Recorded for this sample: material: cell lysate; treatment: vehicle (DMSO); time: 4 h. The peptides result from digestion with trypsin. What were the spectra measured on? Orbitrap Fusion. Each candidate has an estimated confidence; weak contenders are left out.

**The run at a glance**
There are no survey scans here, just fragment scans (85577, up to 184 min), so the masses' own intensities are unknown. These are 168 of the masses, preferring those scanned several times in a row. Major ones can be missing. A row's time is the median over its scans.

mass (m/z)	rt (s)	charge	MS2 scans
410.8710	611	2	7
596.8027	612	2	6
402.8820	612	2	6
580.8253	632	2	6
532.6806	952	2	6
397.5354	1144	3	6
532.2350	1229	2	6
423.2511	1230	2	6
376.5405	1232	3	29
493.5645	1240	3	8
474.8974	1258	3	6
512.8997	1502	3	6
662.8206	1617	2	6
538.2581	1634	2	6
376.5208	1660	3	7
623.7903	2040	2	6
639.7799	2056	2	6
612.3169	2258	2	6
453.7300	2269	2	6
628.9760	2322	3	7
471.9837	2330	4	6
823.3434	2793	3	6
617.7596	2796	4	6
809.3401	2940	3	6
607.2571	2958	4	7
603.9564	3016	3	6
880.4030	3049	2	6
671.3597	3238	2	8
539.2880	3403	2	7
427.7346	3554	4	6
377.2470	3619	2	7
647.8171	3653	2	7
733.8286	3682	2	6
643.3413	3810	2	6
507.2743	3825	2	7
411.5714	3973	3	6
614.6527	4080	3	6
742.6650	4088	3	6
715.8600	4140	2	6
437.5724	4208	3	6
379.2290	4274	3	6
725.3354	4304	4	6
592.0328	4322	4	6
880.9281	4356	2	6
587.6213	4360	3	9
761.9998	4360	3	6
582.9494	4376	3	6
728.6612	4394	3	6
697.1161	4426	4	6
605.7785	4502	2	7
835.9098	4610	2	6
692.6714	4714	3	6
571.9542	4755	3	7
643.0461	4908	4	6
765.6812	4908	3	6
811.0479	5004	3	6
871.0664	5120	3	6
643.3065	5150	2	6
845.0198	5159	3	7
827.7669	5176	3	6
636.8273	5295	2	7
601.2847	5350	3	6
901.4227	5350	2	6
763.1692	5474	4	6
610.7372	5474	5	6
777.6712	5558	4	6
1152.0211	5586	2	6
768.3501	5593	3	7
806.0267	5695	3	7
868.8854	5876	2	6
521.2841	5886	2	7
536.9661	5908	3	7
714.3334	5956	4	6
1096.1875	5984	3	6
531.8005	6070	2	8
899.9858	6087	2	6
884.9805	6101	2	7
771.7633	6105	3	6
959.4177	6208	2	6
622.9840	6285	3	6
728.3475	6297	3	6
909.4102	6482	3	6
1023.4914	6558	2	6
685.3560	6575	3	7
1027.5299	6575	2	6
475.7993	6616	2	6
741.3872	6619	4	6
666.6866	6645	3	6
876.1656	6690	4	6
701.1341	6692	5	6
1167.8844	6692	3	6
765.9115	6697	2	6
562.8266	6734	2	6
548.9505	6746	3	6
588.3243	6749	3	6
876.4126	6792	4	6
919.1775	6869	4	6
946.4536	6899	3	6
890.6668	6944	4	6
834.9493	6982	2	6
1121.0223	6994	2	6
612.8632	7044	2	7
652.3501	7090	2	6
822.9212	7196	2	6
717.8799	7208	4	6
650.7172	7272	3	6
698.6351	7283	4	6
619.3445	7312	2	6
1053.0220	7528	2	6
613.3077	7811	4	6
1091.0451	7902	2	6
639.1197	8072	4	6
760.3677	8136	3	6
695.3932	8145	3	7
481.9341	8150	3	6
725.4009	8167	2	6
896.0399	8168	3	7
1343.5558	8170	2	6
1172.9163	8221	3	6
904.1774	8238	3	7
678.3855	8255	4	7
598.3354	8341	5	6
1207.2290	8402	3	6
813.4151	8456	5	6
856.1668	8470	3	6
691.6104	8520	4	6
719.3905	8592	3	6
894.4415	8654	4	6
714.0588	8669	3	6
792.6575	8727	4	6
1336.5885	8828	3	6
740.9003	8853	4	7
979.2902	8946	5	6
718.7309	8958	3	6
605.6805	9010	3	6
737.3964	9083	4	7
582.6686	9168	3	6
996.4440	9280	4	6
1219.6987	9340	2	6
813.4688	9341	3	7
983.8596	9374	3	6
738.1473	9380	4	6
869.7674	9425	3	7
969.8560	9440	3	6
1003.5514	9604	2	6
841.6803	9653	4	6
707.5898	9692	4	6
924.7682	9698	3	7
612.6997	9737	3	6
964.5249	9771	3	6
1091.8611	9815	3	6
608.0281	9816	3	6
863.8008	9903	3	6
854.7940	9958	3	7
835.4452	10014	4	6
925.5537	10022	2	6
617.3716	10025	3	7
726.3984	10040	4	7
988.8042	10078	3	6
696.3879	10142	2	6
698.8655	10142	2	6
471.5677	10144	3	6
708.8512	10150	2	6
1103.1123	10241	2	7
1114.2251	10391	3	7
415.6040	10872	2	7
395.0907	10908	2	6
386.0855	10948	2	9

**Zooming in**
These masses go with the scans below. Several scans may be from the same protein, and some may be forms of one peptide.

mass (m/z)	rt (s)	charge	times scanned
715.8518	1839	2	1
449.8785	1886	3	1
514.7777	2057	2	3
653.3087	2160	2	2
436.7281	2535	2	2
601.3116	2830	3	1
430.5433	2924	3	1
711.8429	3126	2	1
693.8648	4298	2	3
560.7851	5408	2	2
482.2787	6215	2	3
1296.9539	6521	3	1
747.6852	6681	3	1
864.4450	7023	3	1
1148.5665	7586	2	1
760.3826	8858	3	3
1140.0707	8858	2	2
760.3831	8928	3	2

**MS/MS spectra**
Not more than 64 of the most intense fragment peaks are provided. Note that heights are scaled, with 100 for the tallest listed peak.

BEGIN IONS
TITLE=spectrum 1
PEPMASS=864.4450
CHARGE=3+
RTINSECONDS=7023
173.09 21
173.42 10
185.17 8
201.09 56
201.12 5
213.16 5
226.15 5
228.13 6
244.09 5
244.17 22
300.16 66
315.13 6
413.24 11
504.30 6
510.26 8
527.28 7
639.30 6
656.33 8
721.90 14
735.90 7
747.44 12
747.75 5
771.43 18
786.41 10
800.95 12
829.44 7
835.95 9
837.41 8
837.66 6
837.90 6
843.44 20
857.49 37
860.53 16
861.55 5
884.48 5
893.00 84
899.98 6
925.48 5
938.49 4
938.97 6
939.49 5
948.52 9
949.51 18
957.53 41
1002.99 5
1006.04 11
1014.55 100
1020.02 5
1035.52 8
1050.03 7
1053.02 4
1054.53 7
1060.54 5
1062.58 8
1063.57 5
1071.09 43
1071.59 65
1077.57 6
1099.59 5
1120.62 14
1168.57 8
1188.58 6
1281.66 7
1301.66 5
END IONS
Assignment: no confident match

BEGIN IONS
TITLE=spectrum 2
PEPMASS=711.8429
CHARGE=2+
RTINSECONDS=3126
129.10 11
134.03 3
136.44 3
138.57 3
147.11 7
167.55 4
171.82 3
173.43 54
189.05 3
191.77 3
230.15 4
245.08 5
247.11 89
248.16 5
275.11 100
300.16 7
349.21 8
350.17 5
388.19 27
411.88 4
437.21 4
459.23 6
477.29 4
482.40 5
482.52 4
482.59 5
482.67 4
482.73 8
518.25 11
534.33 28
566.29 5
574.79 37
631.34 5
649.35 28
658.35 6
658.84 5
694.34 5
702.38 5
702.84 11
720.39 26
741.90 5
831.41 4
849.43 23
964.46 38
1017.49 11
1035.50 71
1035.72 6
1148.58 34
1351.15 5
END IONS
Assignment: C[+58.0055]IIADEAN[+0.9840]GKTTK, 0.90
Protein: NADPH-dependent glutamate synthase (gltA, A0ABV1DFQ2, Enterocloster hominis)
Matched peaks: y1-H2O = 129.10, a1 = 134.03, y1 = 147.11, y2-H2O = 230.15, internal-DE = 245.08, a2 = 247.11, y2 = 248.16, b2 = 275.11, internal-IAD = 300.16, y3 = 349.21, b3 = 388.19, b4 = 459.23, y9²⁺ = 482.73, y10²⁺ = 518.25, y5 = 534.33, y11-NH3²⁺ = 566.29, y11²⁺ = 574.79, y12²⁺ = 631.34, y6 = 649.35, y7-H2O = 702.38, precursor-H2O²⁺ = 702.84, y7 = 720.39, y8-H2O = 831.41, y8 = 849.43, y9 = 964.46, y10-H2O = 1017.49, y10 = 1035.50, y11 = 1148.58

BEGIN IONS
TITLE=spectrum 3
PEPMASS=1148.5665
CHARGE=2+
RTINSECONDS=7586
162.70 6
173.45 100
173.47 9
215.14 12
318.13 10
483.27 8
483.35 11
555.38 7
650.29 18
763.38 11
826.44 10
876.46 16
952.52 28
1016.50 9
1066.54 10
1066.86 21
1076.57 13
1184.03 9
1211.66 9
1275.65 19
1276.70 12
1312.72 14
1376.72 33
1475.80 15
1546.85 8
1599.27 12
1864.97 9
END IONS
Assignment: EGVYAGGDAVTGAATVILAM[Oxidation]EAGR picked at isotope +1, 0.90
Protein: NADPH-dependent glutamate synthase (gltA, A0ABV1DFQ2, Enterocloster hominis)
Matched peaks: y6 = 650.29, y7 = 763.38, y8 = 876.46, y10 = 1076.57, y13 = 1275.65, y14-CH4SO = 1312.72, y14 = 1376.72, y15 = 1475.80, y16 = 1546.85

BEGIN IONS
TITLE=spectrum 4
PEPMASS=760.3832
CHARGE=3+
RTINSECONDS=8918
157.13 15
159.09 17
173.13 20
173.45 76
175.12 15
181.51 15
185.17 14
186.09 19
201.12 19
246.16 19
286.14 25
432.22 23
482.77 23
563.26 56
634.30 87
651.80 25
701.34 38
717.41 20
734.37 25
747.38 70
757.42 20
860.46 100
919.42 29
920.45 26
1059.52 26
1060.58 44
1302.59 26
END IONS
Assignment: EGVYAGGDAVTGAATVILAMEAGR, 0.90
Protein: NADPH-dependent glutamate synthase (gltA, A0ABV1DFQ2, Enterocloster hominis)
Matched peaks: internal-VT-CO = 173.13, y1 = 175.12, internal-VT = 201.12, b3 = 286.14, y4 = 432.22, y5 = 563.26, b7 = 634.30, y7 = 747.38, y8 = 860.46, b10 = 919.42, y10 = 1060.58, b15-H2O = 1302.59

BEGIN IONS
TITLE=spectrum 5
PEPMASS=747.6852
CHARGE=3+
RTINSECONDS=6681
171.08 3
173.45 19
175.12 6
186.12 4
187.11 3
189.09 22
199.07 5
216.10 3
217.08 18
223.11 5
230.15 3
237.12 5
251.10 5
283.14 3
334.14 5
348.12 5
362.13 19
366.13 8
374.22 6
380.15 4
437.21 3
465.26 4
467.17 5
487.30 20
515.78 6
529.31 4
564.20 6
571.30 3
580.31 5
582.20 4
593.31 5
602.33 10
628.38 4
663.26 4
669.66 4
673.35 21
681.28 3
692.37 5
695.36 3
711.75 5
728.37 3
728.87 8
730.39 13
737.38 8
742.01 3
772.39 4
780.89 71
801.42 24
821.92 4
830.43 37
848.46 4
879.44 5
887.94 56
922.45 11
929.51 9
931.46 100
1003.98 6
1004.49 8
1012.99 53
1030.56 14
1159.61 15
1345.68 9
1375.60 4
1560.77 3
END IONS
Assignment: DTYSDVSQWETKAQDLAQR, 0.75
Matched peaks: y1 = 175.12, internal-VS = 187.11, a2 = 189.09, b2-H2O = 199.07, internal-SQ = 216.10, b2 = 217.08, internal-YS-CO = 223.11, internal-TK = 230.15, internal-YS = 251.10, internal-YSD-H2O = 348.12, b3-H2O = 362.13, internal-YSD = 366.13, y3 = 374.22, b3 = 380.15, y8²⁺ = 465.26, b4 = 467.17, y4 = 487.30, y9²⁺ = 515.78, b5-H2O = 564.20, y10-H2O²⁺ = 571.30, y10²⁺ = 580.31, b5 = 582.20, y5 = 602.33, b6-H2O = 663.26, y11²⁺ = 673.35, y12-H2O²⁺ = 728.37, y12-NH3²⁺ = 728.87, y6 = 730.39, y12²⁺ = 737.38, precursor-NH3³⁺ = 742.01, y13²⁺ = 780.89, y7 = 801.42, y14-NH3²⁺ = 821.92, y14²⁺ = 830.43, y15-NH3²⁺ = 879.44, y15²⁺ = 887.94, y16-H2O²⁺ = 922.45, y8 = 929.51, y16²⁺ = 931.46, y17-H2O²⁺ = 1003.98, y17-H2O²⁺+i = 1004.49, y17²⁺ = 1012.99, y9 = 1030.56, y10 = 1159.61, y11 = 1345.68, y13 = 1560.77

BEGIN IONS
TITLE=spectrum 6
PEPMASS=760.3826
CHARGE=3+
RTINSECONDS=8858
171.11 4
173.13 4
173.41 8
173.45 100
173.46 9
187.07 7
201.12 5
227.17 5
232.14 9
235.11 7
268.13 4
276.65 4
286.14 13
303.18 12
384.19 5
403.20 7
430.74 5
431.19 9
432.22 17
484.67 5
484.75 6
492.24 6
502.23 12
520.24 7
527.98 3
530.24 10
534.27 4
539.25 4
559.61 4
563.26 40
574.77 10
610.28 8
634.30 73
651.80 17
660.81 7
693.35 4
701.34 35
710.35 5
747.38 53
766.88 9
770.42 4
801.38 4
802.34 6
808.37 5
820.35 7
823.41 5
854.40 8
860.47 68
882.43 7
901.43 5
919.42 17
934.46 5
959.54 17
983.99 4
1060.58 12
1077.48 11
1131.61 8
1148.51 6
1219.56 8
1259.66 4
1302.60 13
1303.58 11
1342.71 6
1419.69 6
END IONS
Same precursor as scan 4. Recurring here: scan 4's b3, b10, y4, y5, y7, y8 and y10.
Assignment: EGVYAGGDAVTGAATVILAMEAGR, 0.99
Protein: NADPH-dependent glutamate synthase (gltA, A0ABV1DFQ2, Enterocloster hominis)
Matched peaks: internal-AV = 171.11, internal-VT-CO = 173.13, b2 = 187.07, internal-VT = 201.12, internal-IL = 227.17, y2 = 232.14, internal-YA = 235.11, b3-H2O = 268.13, b3 = 286.14, y3 = 303.18, y8²⁺ = 430.74, b4-H2O = 431.19, y4 = 432.22, a5 = 492.24, b5-H2O = 502.23, b5 = 520.24, y5 = 563.26, y6 = 634.30, y7 = 747.38, b9-H2O = 802.34, b9 = 820.35, y8 = 860.47, b10 = 919.42, y9 = 959.54, y10 = 1060.58, b12 = 1077.48, y11 = 1131.61, b13 = 1148.51, b14 = 1219.56, y13 = 1259.66, b15-H2O = 1302.60, y14-H2O = 1342.71, b16 = 1419.69

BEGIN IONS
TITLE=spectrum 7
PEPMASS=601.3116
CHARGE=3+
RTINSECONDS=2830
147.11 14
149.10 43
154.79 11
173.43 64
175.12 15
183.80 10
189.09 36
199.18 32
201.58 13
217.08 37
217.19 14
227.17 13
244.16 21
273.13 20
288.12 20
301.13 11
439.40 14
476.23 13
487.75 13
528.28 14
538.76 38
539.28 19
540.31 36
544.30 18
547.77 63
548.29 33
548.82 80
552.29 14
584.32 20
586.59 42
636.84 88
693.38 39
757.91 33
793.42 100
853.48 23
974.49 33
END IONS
Assignment: SEAELPARVEEVHHAK, 0.90
Protein: NADPH-dependent glutamate synthase (gltA, A0ABV1DFQ2, Enterocloster hominis)
Matched peaks: y1 = 147.11, a2 = 189.09, b2 = 217.08, b3 = 288.12, y11²⁺ = 636.84, y12²⁺ = 693.38, y13²⁺ = 757.91, y14²⁺ = 793.42

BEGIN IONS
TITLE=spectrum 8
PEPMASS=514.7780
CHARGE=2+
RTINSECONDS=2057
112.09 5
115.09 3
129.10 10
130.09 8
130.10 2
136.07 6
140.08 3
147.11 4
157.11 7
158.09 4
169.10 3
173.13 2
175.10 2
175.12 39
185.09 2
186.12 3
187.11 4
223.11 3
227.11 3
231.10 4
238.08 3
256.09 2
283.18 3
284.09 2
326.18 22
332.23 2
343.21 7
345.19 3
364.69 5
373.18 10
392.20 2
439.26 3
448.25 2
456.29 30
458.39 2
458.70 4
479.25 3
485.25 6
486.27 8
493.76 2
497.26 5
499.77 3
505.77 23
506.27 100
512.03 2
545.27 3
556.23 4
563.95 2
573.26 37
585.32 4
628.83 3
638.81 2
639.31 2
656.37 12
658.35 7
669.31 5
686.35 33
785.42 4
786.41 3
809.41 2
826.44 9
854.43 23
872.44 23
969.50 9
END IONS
Assignment: RSEAELPAR, 0.99
Protein: NADPH-dependent glutamate synthase (gltA, A0ABV1DFQ2, Enterocloster hominis)
Matched peaks: R-NH3 immonium = 112.09, y1-H2O = 157.11, y1-NH3 = 158.09, internal-PA = 169.10, y1 = 175.12, b2-NH3 = 227.11, y3-NH3 = 326.18, y3 = 343.21, a3 = 345.19, b3 = 373.18, b7²⁺ = 392.20, y4-NH3 = 439.26, y4 = 456.29, precursor-H2O²⁺ = 505.77, precursor-NH3²⁺ = 506.27, a5 = 545.27, b5-NH3 = 556.23, b5 = 573.26, y6 = 656.37, a6 = 658.35, b6-NH3 = 669.31, b6 = 686.35, y7 = 785.42, a8 = 826.44, b8 = 854.43, y8 = 872.44

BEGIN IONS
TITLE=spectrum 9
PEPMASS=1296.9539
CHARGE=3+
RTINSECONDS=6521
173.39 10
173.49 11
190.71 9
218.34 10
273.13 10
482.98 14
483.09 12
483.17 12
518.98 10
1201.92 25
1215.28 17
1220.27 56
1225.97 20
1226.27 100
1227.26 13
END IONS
Assignment: not identified

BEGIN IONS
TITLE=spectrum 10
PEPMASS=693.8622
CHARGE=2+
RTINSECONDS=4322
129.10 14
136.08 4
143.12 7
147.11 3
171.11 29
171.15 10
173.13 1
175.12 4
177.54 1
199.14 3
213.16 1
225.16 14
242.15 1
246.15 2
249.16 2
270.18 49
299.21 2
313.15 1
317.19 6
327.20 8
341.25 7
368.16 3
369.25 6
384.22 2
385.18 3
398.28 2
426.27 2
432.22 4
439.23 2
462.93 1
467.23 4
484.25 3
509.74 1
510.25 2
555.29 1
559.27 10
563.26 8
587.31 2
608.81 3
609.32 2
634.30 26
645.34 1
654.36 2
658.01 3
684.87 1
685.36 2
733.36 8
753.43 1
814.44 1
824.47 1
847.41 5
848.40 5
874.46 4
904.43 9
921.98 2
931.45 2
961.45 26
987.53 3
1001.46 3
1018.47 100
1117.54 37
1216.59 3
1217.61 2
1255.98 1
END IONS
Assignment: VAVVGGGNVAMDAAR, 0.99
Protein: NADPH-dependent glutamate synthase (gltA, A0ABV1DFQ2, Enterocloster hominis)
Matched peaks: a2 = 143.12, b2 = 171.11, internal-VV-CO = 171.15, y1 = 175.12, internal-VV = 199.14, y2 = 246.15, b3 = 270.18, y3 = 317.19, internal-AVVG = 327.20, a4 = 341.25, b4 = 369.25, a5 = 398.28, b5 = 426.27, y4 = 432.22, y11²⁺ = 509.74, y12²⁺ = 559.27, y5 = 563.26, y13²⁺ = 608.81, y6 = 634.30, b8 = 654.36, y7 = 733.36, b9 = 753.43, b10 = 824.47, y8 = 847.41, y9 = 904.43, y10 = 961.45, y11 = 1018.47, y12 = 1117.54, y13 = 1216.59

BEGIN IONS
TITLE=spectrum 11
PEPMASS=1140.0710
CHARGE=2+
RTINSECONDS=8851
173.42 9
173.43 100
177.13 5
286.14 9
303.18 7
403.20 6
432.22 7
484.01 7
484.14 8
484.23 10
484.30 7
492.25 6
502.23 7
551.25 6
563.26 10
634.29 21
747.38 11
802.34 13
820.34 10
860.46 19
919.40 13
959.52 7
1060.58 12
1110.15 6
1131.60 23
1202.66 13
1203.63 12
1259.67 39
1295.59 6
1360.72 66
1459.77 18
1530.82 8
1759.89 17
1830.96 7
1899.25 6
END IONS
The same neutral mass as scan 4, at another charge. Recurring here: that scan's b3, b7, y4, y5, y7, y8 and y10.
Assignment: EGVYAGGDAVTGAATVILAMEAGR, 0.99
Protein: NADPH-dependent glutamate synthase (gltA, A0ABV1DFQ2, Enterocloster hominis)
Matched peaks: b3 = 286.14, y3 = 303.18, y4 = 432.22, b5-H2O = 502.23, y5 = 563.26, b7 = 634.29, y7 = 747.38, b9-H2O = 802.34, b9 = 820.34, y8 = 860.46, b10 = 919.40, y9 = 959.52, y10 = 1060.58, y11 = 1131.60, y12 = 1202.66, y13 = 1259.67, y14 = 1360.72, y15 = 1459.77, y16 = 1530.82, y19 = 1759.89, y20 = 1830.96

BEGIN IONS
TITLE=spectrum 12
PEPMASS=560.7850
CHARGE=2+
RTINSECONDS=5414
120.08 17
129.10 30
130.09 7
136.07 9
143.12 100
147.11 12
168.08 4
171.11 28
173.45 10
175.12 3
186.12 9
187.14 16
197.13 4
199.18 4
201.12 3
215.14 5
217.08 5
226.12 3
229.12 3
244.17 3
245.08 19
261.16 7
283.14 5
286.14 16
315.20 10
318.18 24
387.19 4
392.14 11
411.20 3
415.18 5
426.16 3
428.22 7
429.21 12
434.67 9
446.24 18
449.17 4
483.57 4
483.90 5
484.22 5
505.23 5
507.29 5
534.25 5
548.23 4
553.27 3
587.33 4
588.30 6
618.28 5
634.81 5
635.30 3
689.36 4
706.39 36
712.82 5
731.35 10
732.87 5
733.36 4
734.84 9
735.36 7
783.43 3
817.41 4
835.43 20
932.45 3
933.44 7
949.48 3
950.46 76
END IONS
Assignment: GIDEFLQGNK, 0.99
Protein: NADPH-dependent glutamate synthase (gltA, A0ABV1DFQ2, Enterocloster hominis)
Matched peaks: F immonium = 120.08, y1-H2O = 129.10, y1-NH3 = 130.09, a2 = 143.12, y1 = 147.11, b2 = 171.11, internal-ID-CO = 201.12, internal-DE-CO = 217.08, internal-ID = 229.12, internal-DE = 245.08, y2 = 261.16, b3 = 286.14, y3 = 318.18, internal-DEF = 392.14, b4 = 415.18, y4-H2O = 428.22, y4-NH3 = 429.21, y4 = 446.24, internal-IDEF = 505.23, y6-NH3 = 689.36, y6 = 706.39, y7-H2O = 817.41, y7 = 835.43, y8-H2O = 932.45, y8-NH3 = 933.44, y8 = 950.46

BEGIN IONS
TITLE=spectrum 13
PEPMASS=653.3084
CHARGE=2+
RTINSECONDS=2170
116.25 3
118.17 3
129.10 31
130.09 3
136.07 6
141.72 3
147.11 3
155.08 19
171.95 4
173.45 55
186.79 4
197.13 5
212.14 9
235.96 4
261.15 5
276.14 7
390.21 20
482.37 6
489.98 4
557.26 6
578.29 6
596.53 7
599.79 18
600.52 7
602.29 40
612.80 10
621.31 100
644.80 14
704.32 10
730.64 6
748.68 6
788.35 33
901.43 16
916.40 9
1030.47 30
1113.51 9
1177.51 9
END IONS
Assignment: KM[Oxidation]ELGEPDASGR, 0.99
Protein: NADPH-dependent glutamate synthase (gltA, A0ABV1DFQ2, Enterocloster hominis)
Matched peaks: b2-CH4SO = 212.14, b2 = 276.14, y4 = 390.21, y6 = 602.29, precursor-CH4SO²⁺ = 621.31, precursor-NH3²⁺ = 644.80, b6 = 704.32, y8 = 788.35, y9 = 901.43, b8 = 916.40, y10 = 1030.47, y11-CH4SO = 1113.51, y11 = 1177.51

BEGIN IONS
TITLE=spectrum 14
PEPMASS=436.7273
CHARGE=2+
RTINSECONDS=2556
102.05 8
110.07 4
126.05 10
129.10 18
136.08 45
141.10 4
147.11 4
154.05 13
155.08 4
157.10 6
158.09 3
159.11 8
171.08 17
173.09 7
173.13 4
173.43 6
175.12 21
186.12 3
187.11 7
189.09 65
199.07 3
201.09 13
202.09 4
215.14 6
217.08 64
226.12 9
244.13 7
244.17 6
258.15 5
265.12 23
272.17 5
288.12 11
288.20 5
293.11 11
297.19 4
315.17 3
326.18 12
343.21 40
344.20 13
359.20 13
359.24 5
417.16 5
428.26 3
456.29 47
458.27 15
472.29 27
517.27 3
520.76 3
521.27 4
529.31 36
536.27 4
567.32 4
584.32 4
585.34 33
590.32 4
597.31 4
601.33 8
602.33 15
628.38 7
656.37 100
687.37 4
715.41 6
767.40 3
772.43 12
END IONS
Against scan 8, this peptide measures about 156.10 Da lighter. The peaks in common include scan 8's y1, y3, y4 and y6. Shifted by that mass: that scan's b3 to 217.08 (b2 here), b5 to 417.16 (b4 here).
Assignment: SEAELPAR, 0.99
Protein: NADPH-dependent glutamate synthase (gltA, A0ABV1DFQ2, Enterocloster hominis)
Matched peaks: E immonium = 102.05, y1-NH3 = 158.09, internal-EA-CO = 173.09, y1 = 175.12, a2 = 189.09, b2-H2O = 199.07, internal-EA = 201.09, b2 = 217.08, b3 = 288.12, y3-NH3 = 326.18, y3 = 343.21, b4 = 417.16, y4 = 456.29, y5-H2O = 567.32, y5 = 585.34, y6 = 656.37, y7-H2O = 767.40
Looks chimeric with: VGSVAVSPR (2+), giving b2 = 157.10, b3 = 244.13, y2 = 272.17, y3 = 359.20, y4 = 458.27, y5 = 529.31, y6 = 628.38, y7 = 715.41, y8 = 772.43

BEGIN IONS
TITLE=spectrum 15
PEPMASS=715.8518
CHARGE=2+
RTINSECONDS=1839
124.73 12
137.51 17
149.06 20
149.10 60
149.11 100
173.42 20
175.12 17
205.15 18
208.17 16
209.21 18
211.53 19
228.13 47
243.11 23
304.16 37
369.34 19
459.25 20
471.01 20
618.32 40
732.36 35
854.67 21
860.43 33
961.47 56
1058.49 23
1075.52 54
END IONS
Assignment: LNQNTQNSQVER, 0.99
Protein: D-galactose/methyl-galactoside binding periplasmic protein MglB (CLOSTASPAR_03037, C0D1A0, [Clostridium] asparagiforme)
Matched peaks: y1 = 175.12, b2 = 228.13, internal-NQ = 243.11, y2 = 304.16, y5 = 618.32, y6 = 732.36, y7 = 860.43, y8 = 961.47, y9-NH3 = 1058.49, y9 = 1075.52

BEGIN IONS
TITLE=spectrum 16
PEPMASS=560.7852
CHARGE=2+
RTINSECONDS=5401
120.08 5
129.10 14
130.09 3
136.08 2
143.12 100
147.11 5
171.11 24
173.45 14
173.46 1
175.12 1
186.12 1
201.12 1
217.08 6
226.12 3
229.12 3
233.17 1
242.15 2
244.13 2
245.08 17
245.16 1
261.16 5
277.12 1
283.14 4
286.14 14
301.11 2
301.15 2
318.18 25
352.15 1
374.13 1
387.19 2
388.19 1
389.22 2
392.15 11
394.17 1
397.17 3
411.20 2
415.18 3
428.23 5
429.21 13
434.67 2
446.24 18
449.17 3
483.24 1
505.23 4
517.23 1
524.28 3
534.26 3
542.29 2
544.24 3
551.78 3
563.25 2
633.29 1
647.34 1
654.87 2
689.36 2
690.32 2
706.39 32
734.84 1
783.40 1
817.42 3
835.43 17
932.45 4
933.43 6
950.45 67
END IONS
The same precursor as scan 12 and at about the same time. Shared peaks include scan 12's b4, y1, y2, y3, y4, y6, y7 and y8.
Assignment: GIDEFLQGNK, 0.99
Protein: NADPH-dependent glutamate synthase (gltA, A0ABV1DFQ2, Enterocloster hominis)
Matched peaks: F immonium = 120.08, y1-H2O = 129.10, y1-NH3 = 130.09, a2 = 143.12, y1 = 147.11, b2 = 171.11, internal-ID-CO = 201.12, internal-DE-CO = 217.08, internal-ID = 229.12, internal-LQ = 242.15, y2-NH3 = 244.13, internal-DE = 245.08, y2 = 261.16, internal-EF = 277.12, b3 = 286.14, y3-NH3 = 301.15, y3 = 318.18, internal-DEF-H2O = 374.13, a4 = 387.19, internal-FLQ = 389.22, internal-DEF = 392.15, b4-H2O = 397.17, b4 = 415.18, y4-H2O = 428.23, y4-NH3 = 429.21, y4 = 446.24, internal-IDEF = 505.23, y5-NH3 = 542.29, b5-H2O = 544.24, precursor-H2O²⁺ = 551.78, y6-NH3 = 689.36, y6 = 706.39, y7-H2O = 817.42, y7 = 835.43, y8-H2O = 932.45, y8-NH3 = 933.43, y8 = 950.45

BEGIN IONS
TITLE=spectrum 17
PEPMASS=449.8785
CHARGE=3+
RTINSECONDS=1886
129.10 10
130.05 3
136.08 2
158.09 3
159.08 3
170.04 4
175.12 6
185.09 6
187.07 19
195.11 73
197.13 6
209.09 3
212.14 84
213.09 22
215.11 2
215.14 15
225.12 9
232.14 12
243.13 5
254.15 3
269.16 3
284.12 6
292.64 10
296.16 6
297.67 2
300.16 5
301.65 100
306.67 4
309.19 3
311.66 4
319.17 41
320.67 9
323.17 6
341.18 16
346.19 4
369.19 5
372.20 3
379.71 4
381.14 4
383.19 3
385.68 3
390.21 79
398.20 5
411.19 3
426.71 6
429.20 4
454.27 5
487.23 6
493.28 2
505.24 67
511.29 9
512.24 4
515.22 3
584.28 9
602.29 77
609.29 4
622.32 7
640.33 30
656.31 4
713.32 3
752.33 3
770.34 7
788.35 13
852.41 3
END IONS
Assignment: K[Acetyl]M[Oxidation]ELGEPDASGR, 0.45; or [Acetyl]-KM[Oxidation]ELGEPDASGR, 0.35
The site of the modification is ambiguous.
Protein: NADPH-dependent glutamate synthase (gltA, A0ABV1DFQ2, Enterocloster hominis), if the peptide is right
Matched peaks for the leading candidate: y1-NH3 = 158.09, internal-AS = 159.08, y1 = 175.12, internal-PD-CO = 185.09, internal-GE = 187.07, internal-PD = 213.09, y2-NH3 = 215.11, internal-EL-CO = 215.14, internal-EL-H2O = 225.12, y2 = 232.14, internal-EL = 243.13, b2-CH4SO = 254.15, internal-GEP = 284.12, y6-H2O²⁺ = 292.64, internal-ELG = 300.16, y6²⁺ = 301.65, y3 = 319.17, y4-H2O = 372.20, b3-CH4SO = 383.19, y8-H2O²⁺ = 385.68, y4 = 390.21, internal-ELGE = 429.20, y5-H2O = 487.23, y5 = 505.24, y6-H2O = 584.28, y6 = 602.29, y7-H2O = 713.32, y8-H2O = 770.34, y8 = 788.35

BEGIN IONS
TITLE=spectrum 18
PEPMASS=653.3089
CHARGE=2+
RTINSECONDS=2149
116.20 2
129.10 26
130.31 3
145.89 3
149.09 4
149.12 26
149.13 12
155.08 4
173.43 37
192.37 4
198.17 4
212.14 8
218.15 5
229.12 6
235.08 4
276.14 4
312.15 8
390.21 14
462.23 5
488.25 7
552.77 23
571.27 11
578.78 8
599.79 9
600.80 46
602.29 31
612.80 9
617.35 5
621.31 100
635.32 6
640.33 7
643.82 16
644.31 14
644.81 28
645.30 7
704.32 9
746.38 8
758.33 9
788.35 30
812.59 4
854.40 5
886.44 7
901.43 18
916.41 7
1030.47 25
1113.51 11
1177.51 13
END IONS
Same precursor as scan 13 and at about the same time. Shared peaks include that scan's b6, b8, y4, y6, y8, y9, y10 and y11.
Assignment: KM[Oxidation]ELGEPDASGR, 0.99
Protein: NADPH-dependent glutamate synthase (gltA, A0ABV1DFQ2, Enterocloster hominis)
Matched peaks: b2-CH4SO = 212.14, b2 = 276.14, y4 = 390.21, y6 = 602.29, precursor-CH4SO²⁺ = 621.31, b6-CH4SO = 640.33, precursor-H2O²⁺ = 644.31, b6 = 704.32, y8 = 788.35, y9 = 901.43, b8 = 916.41, y10 = 1030.47, y11-CH4SO = 1113.51, y11 = 1177.51

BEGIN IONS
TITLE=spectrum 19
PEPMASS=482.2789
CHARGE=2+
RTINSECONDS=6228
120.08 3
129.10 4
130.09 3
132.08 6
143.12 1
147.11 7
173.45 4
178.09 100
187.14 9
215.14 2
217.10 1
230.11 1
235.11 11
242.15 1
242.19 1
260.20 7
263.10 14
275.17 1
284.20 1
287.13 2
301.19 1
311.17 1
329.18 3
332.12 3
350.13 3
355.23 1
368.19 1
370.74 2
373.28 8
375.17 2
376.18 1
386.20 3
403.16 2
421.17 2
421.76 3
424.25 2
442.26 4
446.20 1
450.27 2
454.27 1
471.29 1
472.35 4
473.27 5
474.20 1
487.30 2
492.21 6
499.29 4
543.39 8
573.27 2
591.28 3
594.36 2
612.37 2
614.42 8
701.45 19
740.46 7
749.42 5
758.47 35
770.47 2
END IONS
Assignment: FDTGAIVLK, 0.90; or FDTGAVILK, 0.10
The order of two neighbouring residues is in doubt.
Protein: Glycoside hydrolase family 28 protein (WMQ36_25660, A0ABV1DD88, Enterocloster hominis)
Matched peaks for the leading candidate: F immonium = 120.08, y1-H2O = 129.10, y1-NH3 = 130.09, y1 = 147.11, internal-TGA = 230.11, a2 = 235.11, internal-GAI = 242.15, y2-H2O = 242.19, y2 = 260.20, b2 = 263.10, internal-AIV = 284.20, b4-H2O = 403.16, b4 = 421.17, y4 = 472.35, precursor-H2O²⁺ = 473.27, b5-H2O = 474.20, b5 = 492.21, y5 = 543.39, y7 = 701.45

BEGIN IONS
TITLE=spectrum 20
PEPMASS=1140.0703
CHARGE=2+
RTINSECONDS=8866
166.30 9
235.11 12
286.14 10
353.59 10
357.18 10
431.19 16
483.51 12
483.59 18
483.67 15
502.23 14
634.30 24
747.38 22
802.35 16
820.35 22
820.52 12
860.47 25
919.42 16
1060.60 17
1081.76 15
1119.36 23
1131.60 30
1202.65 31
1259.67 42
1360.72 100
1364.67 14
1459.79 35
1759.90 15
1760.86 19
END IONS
The same neutral mass as scan 6, in a different charge state and at about the same time. Recurring here: scan 6's b9, b10, y6, y7, y8, y10, y11 and y13.
Assignment: EGVYAGGDAVTGAATVILAMEAGR, 0.90
Protein: NADPH-dependent glutamate synthase (gltA, A0ABV1DFQ2, Enterocloster hominis)
Matched peaks: internal-YA = 235.11, b3 = 286.14, b4-H2O = 431.19, b5-H2O = 502.23, y6 = 634.30, y7 = 747.38, b9-H2O = 802.35, b9 = 820.35, y8 = 860.47, b10 = 919.42, y10 = 1060.60, y11 = 1131.60, y12 = 1202.65, y13 = 1259.67, y14 = 1360.72, y15 = 1459.79, y19 = 1759.90

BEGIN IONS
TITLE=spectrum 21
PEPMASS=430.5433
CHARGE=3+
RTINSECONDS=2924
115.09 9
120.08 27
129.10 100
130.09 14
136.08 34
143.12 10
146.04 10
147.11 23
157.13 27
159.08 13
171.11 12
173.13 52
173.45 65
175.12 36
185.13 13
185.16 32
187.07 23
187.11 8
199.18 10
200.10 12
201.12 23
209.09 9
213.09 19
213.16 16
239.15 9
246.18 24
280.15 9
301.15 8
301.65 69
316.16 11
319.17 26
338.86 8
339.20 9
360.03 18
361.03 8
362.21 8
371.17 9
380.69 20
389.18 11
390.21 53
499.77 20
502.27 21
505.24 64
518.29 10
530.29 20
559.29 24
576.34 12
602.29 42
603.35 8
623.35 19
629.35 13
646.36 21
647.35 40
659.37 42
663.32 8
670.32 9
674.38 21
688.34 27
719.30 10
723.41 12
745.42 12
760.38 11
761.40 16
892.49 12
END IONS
Against scan 13, the neutral mass is about 15.99 Da lighter. Shared peaks include that scan's y4 and y6. Moved by the same mass: that scan's b6 to 688.34.
Assignment: KMELGEPDASGR, 0.99
Protein: NADPH-dependent glutamate synthase (gltA, A0ABV1DFQ2, Enterocloster hominis)
Matched peaks: y1 = 175.12, b5²⁺ = 280.15, y9³⁺ = 301.15, y6²⁺ = 301.65, y3 = 319.17, b3-H2O = 371.17, b3 = 389.18, y4 = 390.21, b4 = 502.27, y5 = 505.24, b5 = 559.29, y6 = 602.29, b6-H2O = 670.32, b6 = 688.34

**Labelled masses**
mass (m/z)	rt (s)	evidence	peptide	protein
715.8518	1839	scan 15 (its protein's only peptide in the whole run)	LNQNTQNSQVER	D-galactose/methyl-galactoside binding periplasmic protein MglB (C0D1A0) (rests on one peptide)
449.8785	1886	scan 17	K[Acetyl]M[Oxidation]ELGEPDASGR (only a guess)	gltA, if the peptide is right
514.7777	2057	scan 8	RSEAELPAR	gltA
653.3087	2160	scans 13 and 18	KM[Oxidation]ELGEPDASGR	gltA
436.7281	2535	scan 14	SEAELPAR	gltA
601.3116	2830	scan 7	SEAELPARVEEVHHAK	gltA
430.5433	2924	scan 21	KMELGEPDASGR	gltA
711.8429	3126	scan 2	C[+58.0055]IIADEAN[+0.9840]GKTTK	gltA
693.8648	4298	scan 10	VAVVGGGNVAMDAAR	gltA
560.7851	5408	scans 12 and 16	GIDEFLQGNK	gltA
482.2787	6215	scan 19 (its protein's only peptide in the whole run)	FDTGAIVLK	Glycoside hydrolase family 28 protein (A0ABV1DD88) (rests on one peptide)
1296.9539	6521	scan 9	unknown	-
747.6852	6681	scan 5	DTYSDVSQWETKAQDLAQR (uncertain)	-
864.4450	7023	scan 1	unknown	-
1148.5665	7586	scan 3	EGVYAGGDAVTGAATVILAM[Oxidation]EAGR picked at isotope +1	gltA
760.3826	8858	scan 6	EGVYAGGDAVTGAATVILAMEAGR	gltA
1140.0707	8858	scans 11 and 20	EGVYAGGDAVTGAATVILAMEAGR	gltA
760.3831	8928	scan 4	EGVYAGGDAVTGAATVILAMEAGR	gltA

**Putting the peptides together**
- Scans 2, 3, 4, 6, 7, 8, 10, 11, 12, 13, 14, 16, 18, 20 and 21: 8 peptides of NADPH-dependent glutamate synthase (gltA, A0ABV1DFQ2, Enterocloster hominis). These scans cover residues 282-296, 311-327, 357-368, 412-448 and 453-462 of its 462 residues. Scan 17 may belong here too.